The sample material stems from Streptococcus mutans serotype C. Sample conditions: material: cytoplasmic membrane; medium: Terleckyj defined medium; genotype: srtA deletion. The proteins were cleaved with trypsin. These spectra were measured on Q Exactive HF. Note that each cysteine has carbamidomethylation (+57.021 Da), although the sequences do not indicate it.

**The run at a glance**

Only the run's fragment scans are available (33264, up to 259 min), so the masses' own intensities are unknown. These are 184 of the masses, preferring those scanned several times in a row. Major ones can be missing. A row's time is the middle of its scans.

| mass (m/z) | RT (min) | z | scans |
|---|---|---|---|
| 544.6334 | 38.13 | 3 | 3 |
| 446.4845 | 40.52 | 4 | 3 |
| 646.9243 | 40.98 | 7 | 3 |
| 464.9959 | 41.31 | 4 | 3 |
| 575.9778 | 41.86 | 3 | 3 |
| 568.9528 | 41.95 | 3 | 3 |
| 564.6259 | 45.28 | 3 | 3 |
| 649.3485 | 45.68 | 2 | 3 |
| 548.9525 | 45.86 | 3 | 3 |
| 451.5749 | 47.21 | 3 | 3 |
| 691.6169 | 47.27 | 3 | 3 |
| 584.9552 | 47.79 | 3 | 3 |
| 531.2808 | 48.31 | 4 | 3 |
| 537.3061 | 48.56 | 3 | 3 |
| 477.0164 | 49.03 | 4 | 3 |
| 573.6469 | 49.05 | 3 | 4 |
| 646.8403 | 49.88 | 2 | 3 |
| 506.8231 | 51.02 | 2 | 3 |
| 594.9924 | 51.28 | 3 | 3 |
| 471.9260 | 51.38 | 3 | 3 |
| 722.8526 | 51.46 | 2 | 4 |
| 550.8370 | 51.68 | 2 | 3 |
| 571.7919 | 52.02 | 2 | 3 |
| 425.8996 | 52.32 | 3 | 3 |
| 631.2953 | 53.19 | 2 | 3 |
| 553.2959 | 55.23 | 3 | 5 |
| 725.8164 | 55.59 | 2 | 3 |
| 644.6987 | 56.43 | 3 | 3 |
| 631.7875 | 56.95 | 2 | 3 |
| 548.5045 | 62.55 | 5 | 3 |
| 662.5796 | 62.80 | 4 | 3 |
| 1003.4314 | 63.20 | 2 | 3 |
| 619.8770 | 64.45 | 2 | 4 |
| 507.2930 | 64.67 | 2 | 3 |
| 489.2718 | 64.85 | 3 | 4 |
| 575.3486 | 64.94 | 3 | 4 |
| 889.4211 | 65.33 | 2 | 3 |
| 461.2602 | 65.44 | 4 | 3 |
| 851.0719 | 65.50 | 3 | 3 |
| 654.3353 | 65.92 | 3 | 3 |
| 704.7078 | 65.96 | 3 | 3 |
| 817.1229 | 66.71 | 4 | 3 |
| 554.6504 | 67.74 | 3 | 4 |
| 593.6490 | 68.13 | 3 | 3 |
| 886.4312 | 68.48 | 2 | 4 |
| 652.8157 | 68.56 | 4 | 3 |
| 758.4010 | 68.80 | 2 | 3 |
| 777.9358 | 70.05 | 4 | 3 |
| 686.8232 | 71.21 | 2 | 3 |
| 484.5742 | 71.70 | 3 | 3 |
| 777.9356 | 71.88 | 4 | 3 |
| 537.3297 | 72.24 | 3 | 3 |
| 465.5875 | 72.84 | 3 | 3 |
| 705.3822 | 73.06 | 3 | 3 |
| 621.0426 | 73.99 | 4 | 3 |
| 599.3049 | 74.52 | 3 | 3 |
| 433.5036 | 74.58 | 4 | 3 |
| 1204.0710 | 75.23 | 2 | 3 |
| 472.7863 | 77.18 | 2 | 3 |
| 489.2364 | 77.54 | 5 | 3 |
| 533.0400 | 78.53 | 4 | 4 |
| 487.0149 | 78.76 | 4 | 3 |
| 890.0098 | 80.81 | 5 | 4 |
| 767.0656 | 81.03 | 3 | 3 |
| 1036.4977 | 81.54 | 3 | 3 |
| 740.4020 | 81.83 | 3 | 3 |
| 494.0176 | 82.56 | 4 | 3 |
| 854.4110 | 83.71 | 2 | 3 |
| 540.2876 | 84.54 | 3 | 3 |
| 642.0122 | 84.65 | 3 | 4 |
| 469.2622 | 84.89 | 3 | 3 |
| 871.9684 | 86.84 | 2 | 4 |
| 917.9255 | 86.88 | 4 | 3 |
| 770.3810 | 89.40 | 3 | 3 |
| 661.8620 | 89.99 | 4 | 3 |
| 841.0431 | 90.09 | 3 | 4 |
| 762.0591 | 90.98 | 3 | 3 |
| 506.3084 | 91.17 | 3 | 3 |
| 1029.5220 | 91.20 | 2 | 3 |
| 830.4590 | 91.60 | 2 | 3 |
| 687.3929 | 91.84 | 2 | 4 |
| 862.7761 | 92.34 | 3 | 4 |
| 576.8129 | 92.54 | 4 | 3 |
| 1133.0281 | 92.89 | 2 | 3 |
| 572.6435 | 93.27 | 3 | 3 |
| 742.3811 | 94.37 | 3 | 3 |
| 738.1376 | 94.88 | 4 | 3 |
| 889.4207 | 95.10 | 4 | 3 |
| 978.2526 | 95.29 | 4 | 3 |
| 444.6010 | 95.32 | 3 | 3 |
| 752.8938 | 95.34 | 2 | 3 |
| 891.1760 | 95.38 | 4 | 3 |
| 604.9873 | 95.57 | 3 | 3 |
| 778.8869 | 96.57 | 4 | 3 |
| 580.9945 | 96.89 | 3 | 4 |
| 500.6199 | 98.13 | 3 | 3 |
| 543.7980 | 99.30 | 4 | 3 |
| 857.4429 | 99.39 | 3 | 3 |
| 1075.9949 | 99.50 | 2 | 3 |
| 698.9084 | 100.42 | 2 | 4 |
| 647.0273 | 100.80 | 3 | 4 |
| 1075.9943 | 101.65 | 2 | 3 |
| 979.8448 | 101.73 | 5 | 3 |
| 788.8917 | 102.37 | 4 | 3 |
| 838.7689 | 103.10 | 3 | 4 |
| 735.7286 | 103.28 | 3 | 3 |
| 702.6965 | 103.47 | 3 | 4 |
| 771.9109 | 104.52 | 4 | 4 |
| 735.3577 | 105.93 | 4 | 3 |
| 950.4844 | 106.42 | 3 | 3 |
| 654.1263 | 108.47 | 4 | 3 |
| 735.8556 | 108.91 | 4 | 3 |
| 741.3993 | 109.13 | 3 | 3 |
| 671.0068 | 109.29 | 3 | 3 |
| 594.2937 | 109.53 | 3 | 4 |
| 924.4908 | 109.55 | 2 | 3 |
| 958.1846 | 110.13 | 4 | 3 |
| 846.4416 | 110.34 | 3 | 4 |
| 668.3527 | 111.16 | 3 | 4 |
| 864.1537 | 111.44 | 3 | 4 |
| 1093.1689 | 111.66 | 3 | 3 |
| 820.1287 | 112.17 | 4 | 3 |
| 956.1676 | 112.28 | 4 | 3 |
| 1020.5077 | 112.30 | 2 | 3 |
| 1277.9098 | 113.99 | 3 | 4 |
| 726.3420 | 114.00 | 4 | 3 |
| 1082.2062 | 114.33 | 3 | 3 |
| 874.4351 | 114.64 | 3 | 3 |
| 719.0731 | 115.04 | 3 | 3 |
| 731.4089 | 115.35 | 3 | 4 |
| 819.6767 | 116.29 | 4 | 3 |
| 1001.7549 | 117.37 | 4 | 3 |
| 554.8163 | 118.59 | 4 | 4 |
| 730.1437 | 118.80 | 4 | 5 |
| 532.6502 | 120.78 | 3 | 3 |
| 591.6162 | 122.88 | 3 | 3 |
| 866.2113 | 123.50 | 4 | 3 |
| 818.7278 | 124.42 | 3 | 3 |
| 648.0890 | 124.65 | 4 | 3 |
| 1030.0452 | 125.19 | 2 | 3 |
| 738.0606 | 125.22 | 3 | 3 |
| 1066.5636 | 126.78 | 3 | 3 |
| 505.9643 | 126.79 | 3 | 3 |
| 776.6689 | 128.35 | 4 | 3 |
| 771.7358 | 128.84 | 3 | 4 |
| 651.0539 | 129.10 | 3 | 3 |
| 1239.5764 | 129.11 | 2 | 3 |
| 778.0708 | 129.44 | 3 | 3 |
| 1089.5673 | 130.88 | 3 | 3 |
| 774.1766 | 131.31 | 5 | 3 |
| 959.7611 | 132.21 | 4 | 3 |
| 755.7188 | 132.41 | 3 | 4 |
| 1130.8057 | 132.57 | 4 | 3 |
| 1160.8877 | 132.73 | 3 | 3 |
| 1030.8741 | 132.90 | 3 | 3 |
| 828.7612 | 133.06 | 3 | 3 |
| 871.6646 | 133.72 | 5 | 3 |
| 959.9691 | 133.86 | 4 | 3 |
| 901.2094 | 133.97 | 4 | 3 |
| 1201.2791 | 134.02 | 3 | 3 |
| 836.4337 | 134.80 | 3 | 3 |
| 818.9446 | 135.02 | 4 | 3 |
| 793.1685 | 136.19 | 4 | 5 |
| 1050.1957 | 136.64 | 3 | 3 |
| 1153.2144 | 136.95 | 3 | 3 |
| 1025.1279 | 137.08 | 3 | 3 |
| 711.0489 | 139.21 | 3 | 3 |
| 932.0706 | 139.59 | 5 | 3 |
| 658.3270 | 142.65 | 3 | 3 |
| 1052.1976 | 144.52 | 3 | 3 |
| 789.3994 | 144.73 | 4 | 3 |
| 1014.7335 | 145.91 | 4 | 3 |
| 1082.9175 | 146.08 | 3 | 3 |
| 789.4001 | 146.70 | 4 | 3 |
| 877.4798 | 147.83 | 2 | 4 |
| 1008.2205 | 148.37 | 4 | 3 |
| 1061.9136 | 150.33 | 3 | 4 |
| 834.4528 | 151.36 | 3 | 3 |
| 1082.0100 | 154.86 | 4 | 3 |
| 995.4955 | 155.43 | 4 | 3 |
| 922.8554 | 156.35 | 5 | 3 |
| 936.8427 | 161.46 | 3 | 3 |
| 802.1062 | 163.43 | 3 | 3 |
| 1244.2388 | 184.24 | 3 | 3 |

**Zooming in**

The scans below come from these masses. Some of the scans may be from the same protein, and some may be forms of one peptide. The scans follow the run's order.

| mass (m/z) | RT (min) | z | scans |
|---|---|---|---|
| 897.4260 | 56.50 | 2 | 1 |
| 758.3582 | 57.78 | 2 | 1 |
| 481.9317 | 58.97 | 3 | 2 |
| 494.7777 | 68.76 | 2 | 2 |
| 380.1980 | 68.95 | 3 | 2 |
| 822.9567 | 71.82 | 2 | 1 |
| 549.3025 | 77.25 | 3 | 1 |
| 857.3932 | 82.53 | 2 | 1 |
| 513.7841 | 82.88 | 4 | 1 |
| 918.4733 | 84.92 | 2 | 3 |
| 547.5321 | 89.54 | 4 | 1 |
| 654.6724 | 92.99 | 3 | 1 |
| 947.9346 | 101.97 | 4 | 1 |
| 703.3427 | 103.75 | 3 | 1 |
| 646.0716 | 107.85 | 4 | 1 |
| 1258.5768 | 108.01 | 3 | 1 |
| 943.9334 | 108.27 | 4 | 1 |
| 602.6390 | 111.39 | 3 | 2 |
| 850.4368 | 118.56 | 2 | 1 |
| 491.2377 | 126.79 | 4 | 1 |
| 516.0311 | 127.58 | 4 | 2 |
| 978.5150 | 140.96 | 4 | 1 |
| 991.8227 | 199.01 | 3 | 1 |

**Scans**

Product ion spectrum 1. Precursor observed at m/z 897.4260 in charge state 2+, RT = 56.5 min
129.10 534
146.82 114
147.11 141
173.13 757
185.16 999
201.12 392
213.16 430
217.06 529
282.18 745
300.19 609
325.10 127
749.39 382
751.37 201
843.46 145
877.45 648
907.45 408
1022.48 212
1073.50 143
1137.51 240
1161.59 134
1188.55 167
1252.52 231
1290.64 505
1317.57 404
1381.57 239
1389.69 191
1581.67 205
What it could be:
1) IVSIEDDN(deam)GVM(ox)QDTIK, 0.99
Interpreted peaks:
129.10 → y1-H2O
147.11 → y1
173.13 → int. SI-CO
185.16 → a2
201.12 → int. SI
213.16 → b2
282.18 → b3-H2O
300.19 → b3
751.37 → y6
843.46 → y8-CH4SO
907.45 → y8
1022.48 → y9
1073.50 → y10-CH4SO
1137.51 → y10
1252.52 → y11
1381.57 → y12
1581.67 → y14

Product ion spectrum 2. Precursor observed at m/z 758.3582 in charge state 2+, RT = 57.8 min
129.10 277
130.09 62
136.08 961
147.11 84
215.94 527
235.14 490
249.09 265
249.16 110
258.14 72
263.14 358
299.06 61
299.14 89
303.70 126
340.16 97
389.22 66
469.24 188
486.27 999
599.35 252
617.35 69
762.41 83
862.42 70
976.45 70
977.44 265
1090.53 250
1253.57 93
What it could be:
1) M(ox)TNYDLYLPNQK, 0.99
Interpreted peaks:
129.10 → y1-H2O
130.09 → y1-NH3
136.08 → imm(Y)
147.11 → y1
249.09 → b2
258.14 → y2-NH3
340.16 → int. PNQ
389.22 → y3
469.24 → y4-NH3
486.27 → y4
599.35 → y5
762.41 → y6

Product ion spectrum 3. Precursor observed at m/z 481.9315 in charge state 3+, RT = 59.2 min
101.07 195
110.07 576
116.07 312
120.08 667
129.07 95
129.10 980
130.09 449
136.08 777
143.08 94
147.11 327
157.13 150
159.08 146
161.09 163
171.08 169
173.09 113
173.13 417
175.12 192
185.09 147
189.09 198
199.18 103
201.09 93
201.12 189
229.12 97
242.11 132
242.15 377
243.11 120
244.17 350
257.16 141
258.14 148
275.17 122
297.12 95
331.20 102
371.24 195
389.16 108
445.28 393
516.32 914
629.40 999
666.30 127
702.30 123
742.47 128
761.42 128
What it could be:
1) STAEANQLIAGLQK, 0.99
Interpreted peaks:
101.07 → imm(Q)
129.10 → y1-H2O
130.09 → y1-NH3
147.11 → y1
161.09 → a2
171.08 → b2-H2O
189.09 → b2
242.11 → b3-H2O
242.15 → int. IAG
257.16 → y2-H2O
258.14 → y2-NH3
275.17 → y2
389.16 → b4
445.28 → y4
516.32 → y5
629.40 → y6
702.30 → b7

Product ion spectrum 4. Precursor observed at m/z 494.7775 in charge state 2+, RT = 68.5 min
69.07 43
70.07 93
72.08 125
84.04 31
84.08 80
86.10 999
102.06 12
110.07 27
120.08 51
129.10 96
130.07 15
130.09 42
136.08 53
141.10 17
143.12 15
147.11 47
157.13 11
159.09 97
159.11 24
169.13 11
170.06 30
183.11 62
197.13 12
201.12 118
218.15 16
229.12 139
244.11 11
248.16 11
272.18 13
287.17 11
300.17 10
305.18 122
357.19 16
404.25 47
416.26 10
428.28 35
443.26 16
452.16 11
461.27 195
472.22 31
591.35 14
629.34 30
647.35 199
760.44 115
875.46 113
What it could be:
1) IDIWGVGTK, 0.99
Interpreted peaks:
72.08 → imm(V)
84.08 → imm(K-NH3)
86.10 → imm(L/I)
129.10 → y1-H2O
130.09 → y1-NH3
147.11 → y1
159.09 → imm(W)
201.12 → a2
229.12 → b2
244.11 → int. WG
248.16 → y2
287.17 → y3-H2O
305.18 → y3
357.19 → int. IWG
404.25 → y4
443.26 → y5-H2O
461.27 → y5
472.22 → int. DIWG
629.34 → y6-H2O
647.35 → y6
760.44 → y7
875.46 → y8

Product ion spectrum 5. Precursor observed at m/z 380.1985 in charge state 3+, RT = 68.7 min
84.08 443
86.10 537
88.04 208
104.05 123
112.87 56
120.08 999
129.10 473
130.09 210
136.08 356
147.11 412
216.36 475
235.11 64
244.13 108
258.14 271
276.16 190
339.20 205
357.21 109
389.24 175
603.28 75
What it could be:
1) DKLMDFLEK, 0.99
Interpreted peaks:
84.08 → imm(K-NH3)
86.10 → imm(L/I)
88.04 → a1
104.05 → imm(M)
120.08 → imm(F)
129.10 → y1-H2O
130.09 → y1-NH3
147.11 → y1
244.13 → b2
258.14 → y2-H2O
276.16 → y2
339.20 → b3-H2O
357.21 → b3
389.24 → y3
603.28 → b5

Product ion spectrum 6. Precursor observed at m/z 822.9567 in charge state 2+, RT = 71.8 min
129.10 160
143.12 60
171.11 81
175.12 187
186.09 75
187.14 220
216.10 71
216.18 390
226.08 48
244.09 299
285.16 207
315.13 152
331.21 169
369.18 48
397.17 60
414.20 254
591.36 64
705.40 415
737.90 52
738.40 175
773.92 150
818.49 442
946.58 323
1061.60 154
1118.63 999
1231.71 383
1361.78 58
What it could be:
1) VANELGDKINFLGVR, 0.99
Interpreted peaks:
143.12 → a2
171.11 → b2
175.12 → y1
186.09 → int. AN
216.10 → int. NE-CO
226.08 → int. NE-H2O
244.09 → int. NE
285.16 → b3
315.13 → int. ANE
331.21 → y3
397.17 → b4-NH3
414.20 → b4
591.36 → y5
705.40 → y6
737.90 → y13++
818.49 → y7
946.58 → y8
1061.60 → y9
1118.63 → y10
1231.71 → y11

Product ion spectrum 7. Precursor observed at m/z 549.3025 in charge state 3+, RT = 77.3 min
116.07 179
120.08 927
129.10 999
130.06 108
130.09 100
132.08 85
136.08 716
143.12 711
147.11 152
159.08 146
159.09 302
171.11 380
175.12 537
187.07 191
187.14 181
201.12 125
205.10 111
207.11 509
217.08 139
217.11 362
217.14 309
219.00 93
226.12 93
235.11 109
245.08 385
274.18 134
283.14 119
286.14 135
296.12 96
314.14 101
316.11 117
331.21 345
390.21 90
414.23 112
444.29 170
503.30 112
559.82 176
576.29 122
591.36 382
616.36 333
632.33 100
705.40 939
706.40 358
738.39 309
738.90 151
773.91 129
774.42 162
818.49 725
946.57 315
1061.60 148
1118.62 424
Relative to scan 6, this peptide measures about 0.99 Da heavier. Recurring here: that scan's y1, y3, y5, y6, y7, y8, y9 and y10. Shifted by that mass, divided by the ion's charge: scan 6's b3 to 286.14, y13++ to 738.39.
What it could be:
1) VAN(deam)ELGDKINFLGVR, 0.99
Interpreted peaks:
120.08 → imm(F)
143.12 → a2
159.08 → int. AN(deam)-CO
171.11 → b2
175.12 → y1
187.07 → int. AN(deam)
217.08 → int. N(deam)E-CO
245.08 → int. N(deam)E
274.18 → y2
286.14 → b3
316.11 → int. AN(deam)E
331.21 → y3
414.23 → int. LGDK
444.29 → y4
503.30 → int. KINF
559.82 → y10++
591.36 → y5
616.36 → y11++
705.40 → y6
738.39 → y13++
773.91 → y14++
774.42 → y14++ 13C
818.49 → y7
946.57 → y8
1061.60 → y9
1118.62 → y10

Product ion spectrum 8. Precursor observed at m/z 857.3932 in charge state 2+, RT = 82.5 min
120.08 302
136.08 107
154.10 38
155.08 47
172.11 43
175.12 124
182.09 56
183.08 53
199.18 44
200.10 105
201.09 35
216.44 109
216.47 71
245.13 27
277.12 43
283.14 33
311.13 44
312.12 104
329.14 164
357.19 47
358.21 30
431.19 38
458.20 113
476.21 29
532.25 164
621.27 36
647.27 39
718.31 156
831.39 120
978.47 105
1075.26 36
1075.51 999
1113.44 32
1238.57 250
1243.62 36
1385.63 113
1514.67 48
What it could be:
1) QAEFYPFLADNQDR, 0.99
Interpreted peaks:
120.08 → imm(F)
136.08 → imm(Y)
172.11 → a2
175.12 → y1
182.09 → b2-H2O
183.08 → b2-NH3
200.10 → b2
201.09 → int. AE
245.13 → int. PF
277.12 → int. EF
311.13 → b3-H2O
312.12 → b3-NH3
329.14 → b3
458.20 → b4-H2O
476.21 → b4
532.25 → y4
621.27 → b5-H2O
647.27 → y5
718.31 → y6
831.39 → y7
978.47 → y8
1075.51 → y9
1238.57 → y10
1385.63 → y11
1514.67 → y12

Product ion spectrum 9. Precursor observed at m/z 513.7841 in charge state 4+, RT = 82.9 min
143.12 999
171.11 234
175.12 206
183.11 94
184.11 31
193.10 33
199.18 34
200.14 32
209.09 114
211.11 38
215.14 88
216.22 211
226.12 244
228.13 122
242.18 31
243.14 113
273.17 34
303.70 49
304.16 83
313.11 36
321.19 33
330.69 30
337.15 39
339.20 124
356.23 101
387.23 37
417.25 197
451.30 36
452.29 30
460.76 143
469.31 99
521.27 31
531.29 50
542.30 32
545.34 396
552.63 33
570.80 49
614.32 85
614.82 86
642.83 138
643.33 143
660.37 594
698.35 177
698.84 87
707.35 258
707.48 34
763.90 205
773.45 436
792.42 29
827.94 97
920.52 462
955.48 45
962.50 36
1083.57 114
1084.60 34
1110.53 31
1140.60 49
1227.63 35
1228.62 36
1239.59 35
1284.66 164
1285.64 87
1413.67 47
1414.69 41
What it could be:
1) GLLNKIEGSGYFLDKIER, 0.99
Interpreted peaks:
143.12 → a2
171.11 → b2
175.12 → y1
200.14 → int. LN-CO
228.13 → int. LN
242.18 → int. KI
243.14 → int. NK
273.17 → y4++
304.16 → y2
330.69 → y5++
356.23 → int. LNK
387.23 → y6++
417.25 → y3
460.76 → y7++
469.31 → int. LLNK
542.30 → y8++
545.34 → y4
570.80 → y9++
614.32 → y10++
614.82 → y10++ 13C
642.83 → y11++
643.33 → y5-NH3
660.37 → y5
698.35 → y12-H2O++
698.84 → y12-NH3++
707.35 → y12++
763.90 → y13++
773.45 → y6
827.94 → y14++
920.52 → y7
1140.60 → y9
1227.63 → y10
1284.66 → y11

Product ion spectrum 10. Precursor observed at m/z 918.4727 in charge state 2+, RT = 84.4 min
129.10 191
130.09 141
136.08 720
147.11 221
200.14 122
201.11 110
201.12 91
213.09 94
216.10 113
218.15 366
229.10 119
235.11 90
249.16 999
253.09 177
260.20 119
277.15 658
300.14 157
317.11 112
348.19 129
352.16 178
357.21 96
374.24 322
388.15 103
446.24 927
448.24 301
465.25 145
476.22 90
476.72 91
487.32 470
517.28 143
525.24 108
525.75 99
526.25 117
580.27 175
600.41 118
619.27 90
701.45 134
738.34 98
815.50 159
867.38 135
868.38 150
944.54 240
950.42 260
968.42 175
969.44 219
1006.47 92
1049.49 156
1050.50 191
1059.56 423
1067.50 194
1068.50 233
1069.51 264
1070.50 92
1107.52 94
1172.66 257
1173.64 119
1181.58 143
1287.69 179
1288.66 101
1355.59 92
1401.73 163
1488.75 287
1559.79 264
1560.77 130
What it could be:
1) IYASNDLDENTILNLK, 0.99
Interpreted peaks:
129.10 → y1-H2O
130.09 → y1-NH3
136.08 → imm(Y)
147.11 → y1
216.10 → int. NT
235.11 → int. YA
249.16 → a2
260.20 → y2
277.15 → b2
317.11 → int. SND
348.19 → b3
357.21 → y3-NH3
374.24 → y3
388.15 → int. ASND
487.32 → y4
600.41 → y5
701.45 → y6
815.50 → y7
944.54 → y8
1059.56 → y9
1172.66 → y10
1401.73 → y12
1488.75 → y13
1559.79 → y14

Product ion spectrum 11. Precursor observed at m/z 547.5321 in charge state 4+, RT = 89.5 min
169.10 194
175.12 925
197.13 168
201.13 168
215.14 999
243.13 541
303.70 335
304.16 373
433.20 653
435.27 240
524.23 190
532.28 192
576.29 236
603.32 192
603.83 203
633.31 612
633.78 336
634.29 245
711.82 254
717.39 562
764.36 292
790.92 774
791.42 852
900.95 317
What it could be:
1) IEGSGYFLDKIEREDFLR, 0.90
Interpreted peaks:
175.12 → y1
215.14 → a2
243.13 → b2
435.27 → y3
532.28 → y4-H2O
603.32 → b11-H2O++
717.39 → y11++
790.92 → y12++
791.42 → y12++ 13C
900.95 → y14++

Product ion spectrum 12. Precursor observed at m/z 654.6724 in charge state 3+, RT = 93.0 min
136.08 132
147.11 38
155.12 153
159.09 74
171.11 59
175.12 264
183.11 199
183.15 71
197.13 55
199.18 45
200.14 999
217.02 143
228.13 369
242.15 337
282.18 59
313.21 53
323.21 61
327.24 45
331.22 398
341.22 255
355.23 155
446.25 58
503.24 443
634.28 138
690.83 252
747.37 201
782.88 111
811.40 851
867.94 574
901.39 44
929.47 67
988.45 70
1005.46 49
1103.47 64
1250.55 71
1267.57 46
What it could be:
1) NLLGALLFDSGNTAEDRR, 0.99
Interpreted peaks:
171.11 → int. LG
175.12 → y1
200.14 → a2
228.13 → b2
242.15 → int. LGA
313.21 → y2-H2O
323.21 → b3-H2O
331.22 → y2
341.22 → b3
355.23 → int. LLGA
446.25 → y3
503.24 → y9++
634.28 → y11++
690.83 → y12++
747.37 → y6
782.88 → y14++
811.40 → y15++
867.94 → y16++
988.45 → y9-NH3
1005.46 → y9
1103.47 → y10-NH3
1250.55 → y11-NH3
1267.57 → y11

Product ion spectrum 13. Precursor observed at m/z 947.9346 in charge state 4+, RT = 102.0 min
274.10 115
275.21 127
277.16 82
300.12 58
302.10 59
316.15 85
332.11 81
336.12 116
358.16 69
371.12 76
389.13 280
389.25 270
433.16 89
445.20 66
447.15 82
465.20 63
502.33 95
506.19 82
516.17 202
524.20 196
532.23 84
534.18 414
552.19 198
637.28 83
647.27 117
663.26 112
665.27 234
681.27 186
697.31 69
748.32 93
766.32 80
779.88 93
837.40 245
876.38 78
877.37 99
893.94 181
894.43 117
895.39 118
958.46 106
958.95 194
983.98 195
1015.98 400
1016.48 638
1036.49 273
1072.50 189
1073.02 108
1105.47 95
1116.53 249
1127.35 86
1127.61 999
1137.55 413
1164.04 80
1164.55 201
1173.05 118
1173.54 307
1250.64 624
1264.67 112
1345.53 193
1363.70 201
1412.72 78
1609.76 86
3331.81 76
What it could be:
1) SEGDYITFTDTDVNSLDEIDM(ox)FHPTYTYINKK, 0.99
Interpreted peaks:
274.10 → b3
275.21 → y2
277.16 → int. YI
302.10 → int. EGD
332.11 → int. DTD
336.12 → int. GDY
358.16 → int. LDE
371.12 → b4-H2O
389.13 → b4
389.25 → y3
433.16 → int. TDTD
465.20 → int. TFTD
502.33 → y4
524.20 → a5
534.18 → b5-H2O
552.19 → b5
637.28 → a6
647.27 → b6-H2O
665.27 → b6
748.32 → b7-H2O
766.32 → b7
779.88 → y12++
837.40 → y13++
893.94 → y14++
895.39 → b8-H2O
958.46 → y15++
983.98 → y16-CH4SO++
1015.98 → y16++
1016.48 → y16++ 13C
1127.61 → y9
1164.04 → y19-H2O++
1164.55 → y19-NH3++
1173.05 → y19++
1173.54 → y19++ 13C
1264.67 → y10
1345.53 → b12

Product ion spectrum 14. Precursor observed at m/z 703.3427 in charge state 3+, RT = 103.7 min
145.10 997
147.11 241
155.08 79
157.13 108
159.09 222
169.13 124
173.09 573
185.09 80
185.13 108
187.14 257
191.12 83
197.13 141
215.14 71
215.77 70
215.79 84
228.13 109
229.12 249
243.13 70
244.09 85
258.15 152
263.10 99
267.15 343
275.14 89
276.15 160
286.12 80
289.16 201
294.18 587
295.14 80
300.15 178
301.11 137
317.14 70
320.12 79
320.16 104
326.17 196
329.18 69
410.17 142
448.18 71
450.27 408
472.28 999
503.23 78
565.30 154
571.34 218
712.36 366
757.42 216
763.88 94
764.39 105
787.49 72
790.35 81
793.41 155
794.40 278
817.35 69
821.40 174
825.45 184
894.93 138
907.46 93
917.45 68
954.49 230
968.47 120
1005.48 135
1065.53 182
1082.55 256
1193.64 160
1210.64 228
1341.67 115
What it could be:
1) TAFFDANMKQEIFDGVFK, 0.99
Interpreted peaks:
145.10 → a2
147.11 → y1
155.08 → b2-H2O
173.09 → b2
197.13 → y3++
215.14 → int. EI-CO
243.13 → int. EI
263.10 → int. FD
267.15 → int. FF-CO
294.18 → y2
295.14 → int. FF
301.11 → int. DAN
320.12 → int. FDG
320.16 → b3
410.17 → int. FFD
448.18 → int. FDAN
450.27 → y4
565.30 → y5
712.36 → y6
763.88 → y13++
764.39 → y13++ 13C
821.40 → y14++
825.45 → y7
894.93 → y15++
954.49 → y8
968.47 → y16++
1065.53 → y9-NH3
1082.55 → y9
1210.64 → y10
1341.67 → y11
Apparently also in the isolation window: TTNLALEYSDQLWVPVEK (3+, m/z 702.70): b3 317.14, y4 472.28, y5 571.34, y6 757.42

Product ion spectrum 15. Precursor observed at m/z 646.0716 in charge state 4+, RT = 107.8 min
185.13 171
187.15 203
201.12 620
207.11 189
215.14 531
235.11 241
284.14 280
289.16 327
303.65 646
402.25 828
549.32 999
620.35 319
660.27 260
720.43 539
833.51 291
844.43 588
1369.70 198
What it could be:
1) ITPWNFDEIVDKESSAEAFINR, 0.60
2) another sequence or form, 0.40
Interpreted peaks:
187.15 → a2
215.14 → b2
284.14 → int. PW
289.16 → y2
402.25 → y3
549.32 → y4
620.35 → y5

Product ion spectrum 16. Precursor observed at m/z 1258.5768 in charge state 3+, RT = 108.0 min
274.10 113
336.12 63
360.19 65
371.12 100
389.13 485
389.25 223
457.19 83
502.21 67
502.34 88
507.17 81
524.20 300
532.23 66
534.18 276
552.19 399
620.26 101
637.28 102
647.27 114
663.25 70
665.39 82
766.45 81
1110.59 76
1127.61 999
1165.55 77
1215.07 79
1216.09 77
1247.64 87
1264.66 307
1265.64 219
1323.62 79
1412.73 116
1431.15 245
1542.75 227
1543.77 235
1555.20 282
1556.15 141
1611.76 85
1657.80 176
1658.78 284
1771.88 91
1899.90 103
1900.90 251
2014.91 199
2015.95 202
What it could be: no peptide assigned

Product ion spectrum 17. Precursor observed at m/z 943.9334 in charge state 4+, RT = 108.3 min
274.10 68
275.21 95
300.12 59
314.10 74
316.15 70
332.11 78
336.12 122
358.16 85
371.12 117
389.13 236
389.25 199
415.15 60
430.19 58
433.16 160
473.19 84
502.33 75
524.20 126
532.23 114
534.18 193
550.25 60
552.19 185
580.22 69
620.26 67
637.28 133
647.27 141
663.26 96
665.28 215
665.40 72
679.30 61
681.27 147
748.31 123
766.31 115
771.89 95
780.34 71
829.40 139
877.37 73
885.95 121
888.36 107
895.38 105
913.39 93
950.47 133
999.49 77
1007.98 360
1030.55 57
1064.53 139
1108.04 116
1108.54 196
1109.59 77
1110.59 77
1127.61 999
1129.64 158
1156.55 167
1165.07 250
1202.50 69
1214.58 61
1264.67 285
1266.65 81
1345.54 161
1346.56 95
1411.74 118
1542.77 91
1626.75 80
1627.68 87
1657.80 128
Compared with scan 13, this peptide measures about 16.00 Da lighter. The peaks in common include scan 13's b6, b7, b12, y2, y3, y4, y9 and y10. Shifted by that mass, divided by the ion's charge: scan 13's y12++ to 771.89, y13++ to 829.40, y14++ to 885.95, y15++ to 950.47, y16++ to 1007.98.
What it could be:
1) SEGDYITFTDTDVNSLDEIDMFHPTYTYINKK, 0.99
Interpreted peaks:
274.10 → b3
275.21 → y2
314.10 → int. DTD-H2O
316.15 → int. TDV
332.11 → int. DTD
336.12 → int. GDY
358.16 → int. LDE
371.12 → b4-H2O
389.13 → b4
389.25 → y3
430.19 → int. TDVN
433.16 → int. TDTD
473.19 → int. DEID
502.33 → y4
524.20 → a5
534.18 → b5-H2O
552.19 → b5
637.28 → a6
647.27 → b6-H2O
665.28 → b6
665.40 → y5
748.31 → b7-H2O
766.31 → b7
771.89 → y12++
829.40 → y13++
885.95 → y14++
895.38 → b8-H2O
913.39 → b8
950.47 → y15++
1007.98 → y16++
1030.55 → y8
1064.53 → y17++
1108.04 → y18++
1108.54 → y18++ 13C
1109.59 → y9-H2O
1110.59 → y9-NH3
1127.61 → y9
1156.55 → y19-NH3++
1165.07 → y19++
1264.67 → y10
1345.54 → b12
1411.74 → y11
1542.77 → y12
1627.68 → b15-H2O
1657.80 → y13

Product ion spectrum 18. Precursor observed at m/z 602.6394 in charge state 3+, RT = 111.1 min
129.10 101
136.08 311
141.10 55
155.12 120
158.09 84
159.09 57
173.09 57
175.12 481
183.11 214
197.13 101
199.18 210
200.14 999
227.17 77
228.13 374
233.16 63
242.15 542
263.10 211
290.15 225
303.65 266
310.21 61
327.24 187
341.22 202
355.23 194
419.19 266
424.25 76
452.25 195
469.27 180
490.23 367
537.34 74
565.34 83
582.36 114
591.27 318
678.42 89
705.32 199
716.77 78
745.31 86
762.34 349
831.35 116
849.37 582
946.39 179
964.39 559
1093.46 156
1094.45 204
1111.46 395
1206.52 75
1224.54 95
Compared with scan 12, the neutral mass is about 156.10 Da lighter. Shared peaks include scan 12's b2, b3 and y1. Moved by the same mass: that scan's y3 to 290.15 (y2 here), y6 to 591.27 (y5 here), y9 to 849.37 (y8 here), y11 to 1111.46 (y10 here).
What it could be:
1) NLLGALLFDSGNTAEDR, 0.99
Interpreted peaks:
158.09 → y1-NH3
173.09 → int. TA
175.12 → y1
199.18 → int. LL-CO
200.14 → a2
227.17 → int. LL
228.13 → b2
242.15 → int. LGA
263.10 → int. FD
290.15 → y2
341.22 → b3
355.23 → int. LLGA
419.19 → y3
452.25 → b5-NH3
469.27 → b5
490.23 → y4
565.34 → b6-NH3
582.36 → b6
591.27 → y5
678.42 → b7-NH3
705.32 → y6
745.31 → y7-NH3
762.34 → y7
831.35 → y8-H2O
849.37 → y8
946.39 → y9-H2O
964.39 → y9
1093.46 → y10-H2O
1094.45 → y10-NH3
1111.46 → y10
1206.52 → y11-H2O
1224.54 → y11

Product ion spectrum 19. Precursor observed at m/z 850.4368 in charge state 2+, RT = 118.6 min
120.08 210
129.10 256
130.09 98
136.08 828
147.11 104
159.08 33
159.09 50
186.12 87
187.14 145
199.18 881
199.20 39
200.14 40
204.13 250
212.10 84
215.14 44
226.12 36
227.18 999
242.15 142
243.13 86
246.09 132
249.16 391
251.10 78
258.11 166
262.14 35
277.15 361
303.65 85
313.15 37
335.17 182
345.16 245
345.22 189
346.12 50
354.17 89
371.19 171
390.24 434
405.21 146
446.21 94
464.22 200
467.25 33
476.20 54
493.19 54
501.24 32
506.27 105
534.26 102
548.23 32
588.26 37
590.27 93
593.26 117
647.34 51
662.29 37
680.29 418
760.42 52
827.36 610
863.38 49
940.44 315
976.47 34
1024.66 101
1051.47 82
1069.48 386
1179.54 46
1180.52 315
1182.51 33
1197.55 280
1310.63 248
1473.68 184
What it could be:
1) ILYLQEIFSEEMGK, 0.99
Interpreted peaks:
120.08 → imm(F)
129.10 → y1-H2O
130.09 → y1-NH3
136.08 → imm(Y)
147.11 → y1
186.12 → y2-H2O
199.18 → a2
204.13 → y2
215.14 → int. EI-CO
227.18 → b2
242.15 → int. LQ
243.13 → int. EI
249.16 → int. LY-CO
258.11 → int. QE
277.15 → int. LY
335.17 → y3
346.12 → int. SEE
371.19 → int. LQE
390.24 → b3
405.21 → int. YLQ
446.21 → y4-H2O
464.22 → y4
493.19 → int. FSEE
534.26 → int. YLQE
590.27 → y10-H2O++
593.26 → y5
662.29 → y6-H2O
680.29 → y6
760.42 → b6
827.36 → y7
940.44 → y8
1051.47 → y9-H2O
1069.48 → y9
1179.54 → y10-H2O
1180.52 → y10-NH3
1197.55 → y10
1310.63 → y11
1473.68 → y12

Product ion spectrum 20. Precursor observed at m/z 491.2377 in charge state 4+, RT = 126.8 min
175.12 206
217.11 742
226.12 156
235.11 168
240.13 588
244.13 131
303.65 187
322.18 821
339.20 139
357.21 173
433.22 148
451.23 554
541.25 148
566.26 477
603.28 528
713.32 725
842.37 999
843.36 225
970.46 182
Relative to scan 5, this peptide measures about 823.35 Da heavier. Shared peaks include that scan's b2, b3 and b5. Shifted by that mass: that scan's y1 to 970.46 (y7 here).
What it could be:
1) DKLMDFLEKEFDEFR, 0.99
Interpreted peaks:
175.12 → y1
226.12 → y3++
244.13 → b2
322.18 → y2
339.20 → b3-H2O
357.21 → b3
433.22 → y3-H2O
451.23 → y3
541.25 → y8-H2O++
566.26 → y4
603.28 → b5
713.32 → y5
842.37 → y6
970.46 → y7

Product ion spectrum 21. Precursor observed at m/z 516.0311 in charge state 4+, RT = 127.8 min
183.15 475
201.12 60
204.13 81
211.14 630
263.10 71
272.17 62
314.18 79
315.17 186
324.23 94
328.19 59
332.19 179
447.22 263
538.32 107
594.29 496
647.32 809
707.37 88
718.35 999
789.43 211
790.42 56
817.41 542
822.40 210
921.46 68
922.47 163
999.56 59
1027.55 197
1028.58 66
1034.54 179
What it could be:
1) VRD(me)FDAVPLLVDIFDQGK, 0.35
2) VRDFD(me)AVPLLVDIFDQGK, 0.35
3) VR(me)DFDAVPLLVDIFDQGK, 0.15
Localization is not certain.
Interpreted peaks, taking the likeliest candidate:
183.15 → int. PL-CO
204.13 → y2
211.14 → int. PL
263.10 → int. FD
315.17 → y3-NH3
324.23 → int. PLL
328.19 → int. LVD
332.19 → y3
447.22 → y4
538.32 → int. PLLVD
594.29 → y5
647.32 → b5
707.37 → y6
718.35 → b6
789.43 → a7
817.41 → b7
822.40 → y7
921.46 → y8
999.56 → a9
1027.55 → b9
1034.54 → y9

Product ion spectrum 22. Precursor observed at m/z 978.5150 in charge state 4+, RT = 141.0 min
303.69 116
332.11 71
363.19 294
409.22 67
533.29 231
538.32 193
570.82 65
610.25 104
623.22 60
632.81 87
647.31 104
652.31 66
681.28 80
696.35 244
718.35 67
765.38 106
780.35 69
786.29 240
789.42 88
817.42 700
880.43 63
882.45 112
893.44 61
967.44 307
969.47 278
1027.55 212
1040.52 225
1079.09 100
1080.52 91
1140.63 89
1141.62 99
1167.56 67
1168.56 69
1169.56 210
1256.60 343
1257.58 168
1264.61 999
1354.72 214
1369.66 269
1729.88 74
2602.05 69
What it could be:
1) VRD(me)FDAVPLLVDIFDQGKLVYTQPSLSDIQDYAR, 0.15
2) VRDFD(me)AVPLLVDIFDQGKLVYTQPSLSDIQDYAR, 0.15
3) VR(me)DFDAVPLLVDIFDQGKLVYTQPSLSDIQDYAR, 0.05
4) another sequence or form, 0.65
Localization is not certain.
Interpreted peaks, taking the likeliest candidate:
409.22 → y3
538.32 → int. PLLVD
570.82 → b10++
632.81 → y11++
647.31 → b5
652.31 → y5
718.35 → b6
765.38 → y6
789.42 → a7
817.42 → b7
880.43 → y7
882.45 → y31++++
967.44 → y8
1027.55 → b9
1080.52 → y9
1140.63 → b10
1167.56 → y10
1168.56 → y10 13C
1264.61 → y11
1354.72 → b12

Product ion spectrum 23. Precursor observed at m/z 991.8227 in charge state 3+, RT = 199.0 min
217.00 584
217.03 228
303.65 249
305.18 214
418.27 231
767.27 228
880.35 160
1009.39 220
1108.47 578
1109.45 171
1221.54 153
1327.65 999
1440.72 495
What it could be:
1) DTYEEELEVLLAQIGDNYAELFLSAK, 0.90
Interpreted peaks:
305.18 → y3
418.27 → y4
767.27 → b6
880.35 → b7
1009.39 → b8
1108.47 → b9
1221.54 → b10
1327.65 → y12
1440.72 → y13

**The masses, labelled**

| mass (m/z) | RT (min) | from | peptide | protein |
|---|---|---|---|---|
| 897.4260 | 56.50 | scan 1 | IVSIEDDN(deam)GVM(ox)QDTIK | Nicotinate phosphoribosyltransferase (A0AAX1K0Z5) |
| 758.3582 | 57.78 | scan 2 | M(ox)TNYDLYLPNQK | cas9 |
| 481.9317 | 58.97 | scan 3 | STAEANQLIAGLQK | alr |
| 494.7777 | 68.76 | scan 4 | IDIWGVGTK | Nicotinate phosphoribosyltransferase (A0AAX1K0Z5) |
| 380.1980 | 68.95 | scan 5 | DKLMDFLEK | cas9 |
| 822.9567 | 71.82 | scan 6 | VANELGDKINFLGVR | Nicotinate phosphoribosyltransferase (A0AAX1K0Z5) |
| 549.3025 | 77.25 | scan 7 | VAN(deam)ELGDKINFLGVR | Nicotinate phosphoribosyltransferase (A0AAX1K0Z5) |
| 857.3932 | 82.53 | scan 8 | QAEFYPFLADNQDR | cas9 |
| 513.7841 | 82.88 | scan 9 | GLLNKIEGSGYFLDKIER | cas9 |
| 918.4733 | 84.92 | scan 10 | IYASNDLDENTILNLK | Nicotinate phosphoribosyltransferase (A0AAX1K0Z5) |
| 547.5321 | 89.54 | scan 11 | IEGSGYFLDKIEREDFLR | cas9 |
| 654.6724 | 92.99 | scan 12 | NLLGALLFDSGNTAEDRR | cas9 |
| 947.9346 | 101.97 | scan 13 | SEGDYITFTDTDVNSLDEIDM(ox)FHPTYTYINKK | Nicotinate phosphoribosyltransferase (A0AAX1K0Z5) |
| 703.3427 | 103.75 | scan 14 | TAFFDANMKQEIFDGVFK | cas9 |
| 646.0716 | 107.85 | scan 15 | ITPWNFDEIVDKESSAEAFINR (uncertain) | cas9, if the peptide is right |
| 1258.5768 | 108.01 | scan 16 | unknown | - |
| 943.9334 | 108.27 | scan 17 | SEGDYITFTDTDVNSLDEIDMFHPTYTYINKK | Nicotinate phosphoribosyltransferase (A0AAX1K0Z5) |
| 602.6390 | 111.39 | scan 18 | NLLGALLFDSGNTAEDR | cas9 |
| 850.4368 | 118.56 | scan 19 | ILYLQEIFSEEMGK | cas9 |
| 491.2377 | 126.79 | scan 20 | DKLMDFLEKEFDEFR | cas9 |
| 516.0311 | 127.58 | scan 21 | VRD(me)FDAVPLLVDIFDQGK (site uncertain) | Nicotinate phosphoribosyltransferase (A0AAX1K0Z5) |
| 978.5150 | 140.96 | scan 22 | VRD(me)FDAVPLLVDIFDQGKLVYTQPSLSDIQDYAR (only a guess) | Nicotinate phosphoribosyltransferase (A0AAX1K0Z5), if the peptide is right |
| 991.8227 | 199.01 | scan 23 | DTYEEELEVLLAQIGDNYAELFLSAK | cas9 |

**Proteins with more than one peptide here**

- Scans 1, 4, 6, 7, 10, 13, 17 and 21: 6 peptides of Nicotinate phosphoribosyltransferase (IGS65_005590, A0AAX1K0Z5). These scans cover residues 244-258, 285-300, 306-314, 330-345 and 372-421 of its 486 residues. Scan 22 may belong here too.
- Scans 2, 5, 8, 9, 11, 12, 14, 18, 19, 20 and 23: 11 peptides of CRISPR-associated endonuclease Cas9 (cas9, Q8DTE3). These scans cover residues 46-63, 79-92, 269-294, 378-400, 426-439, 495-506, 536-553 and 561-575 of its 1345 residues. Scan 15 may belong here too.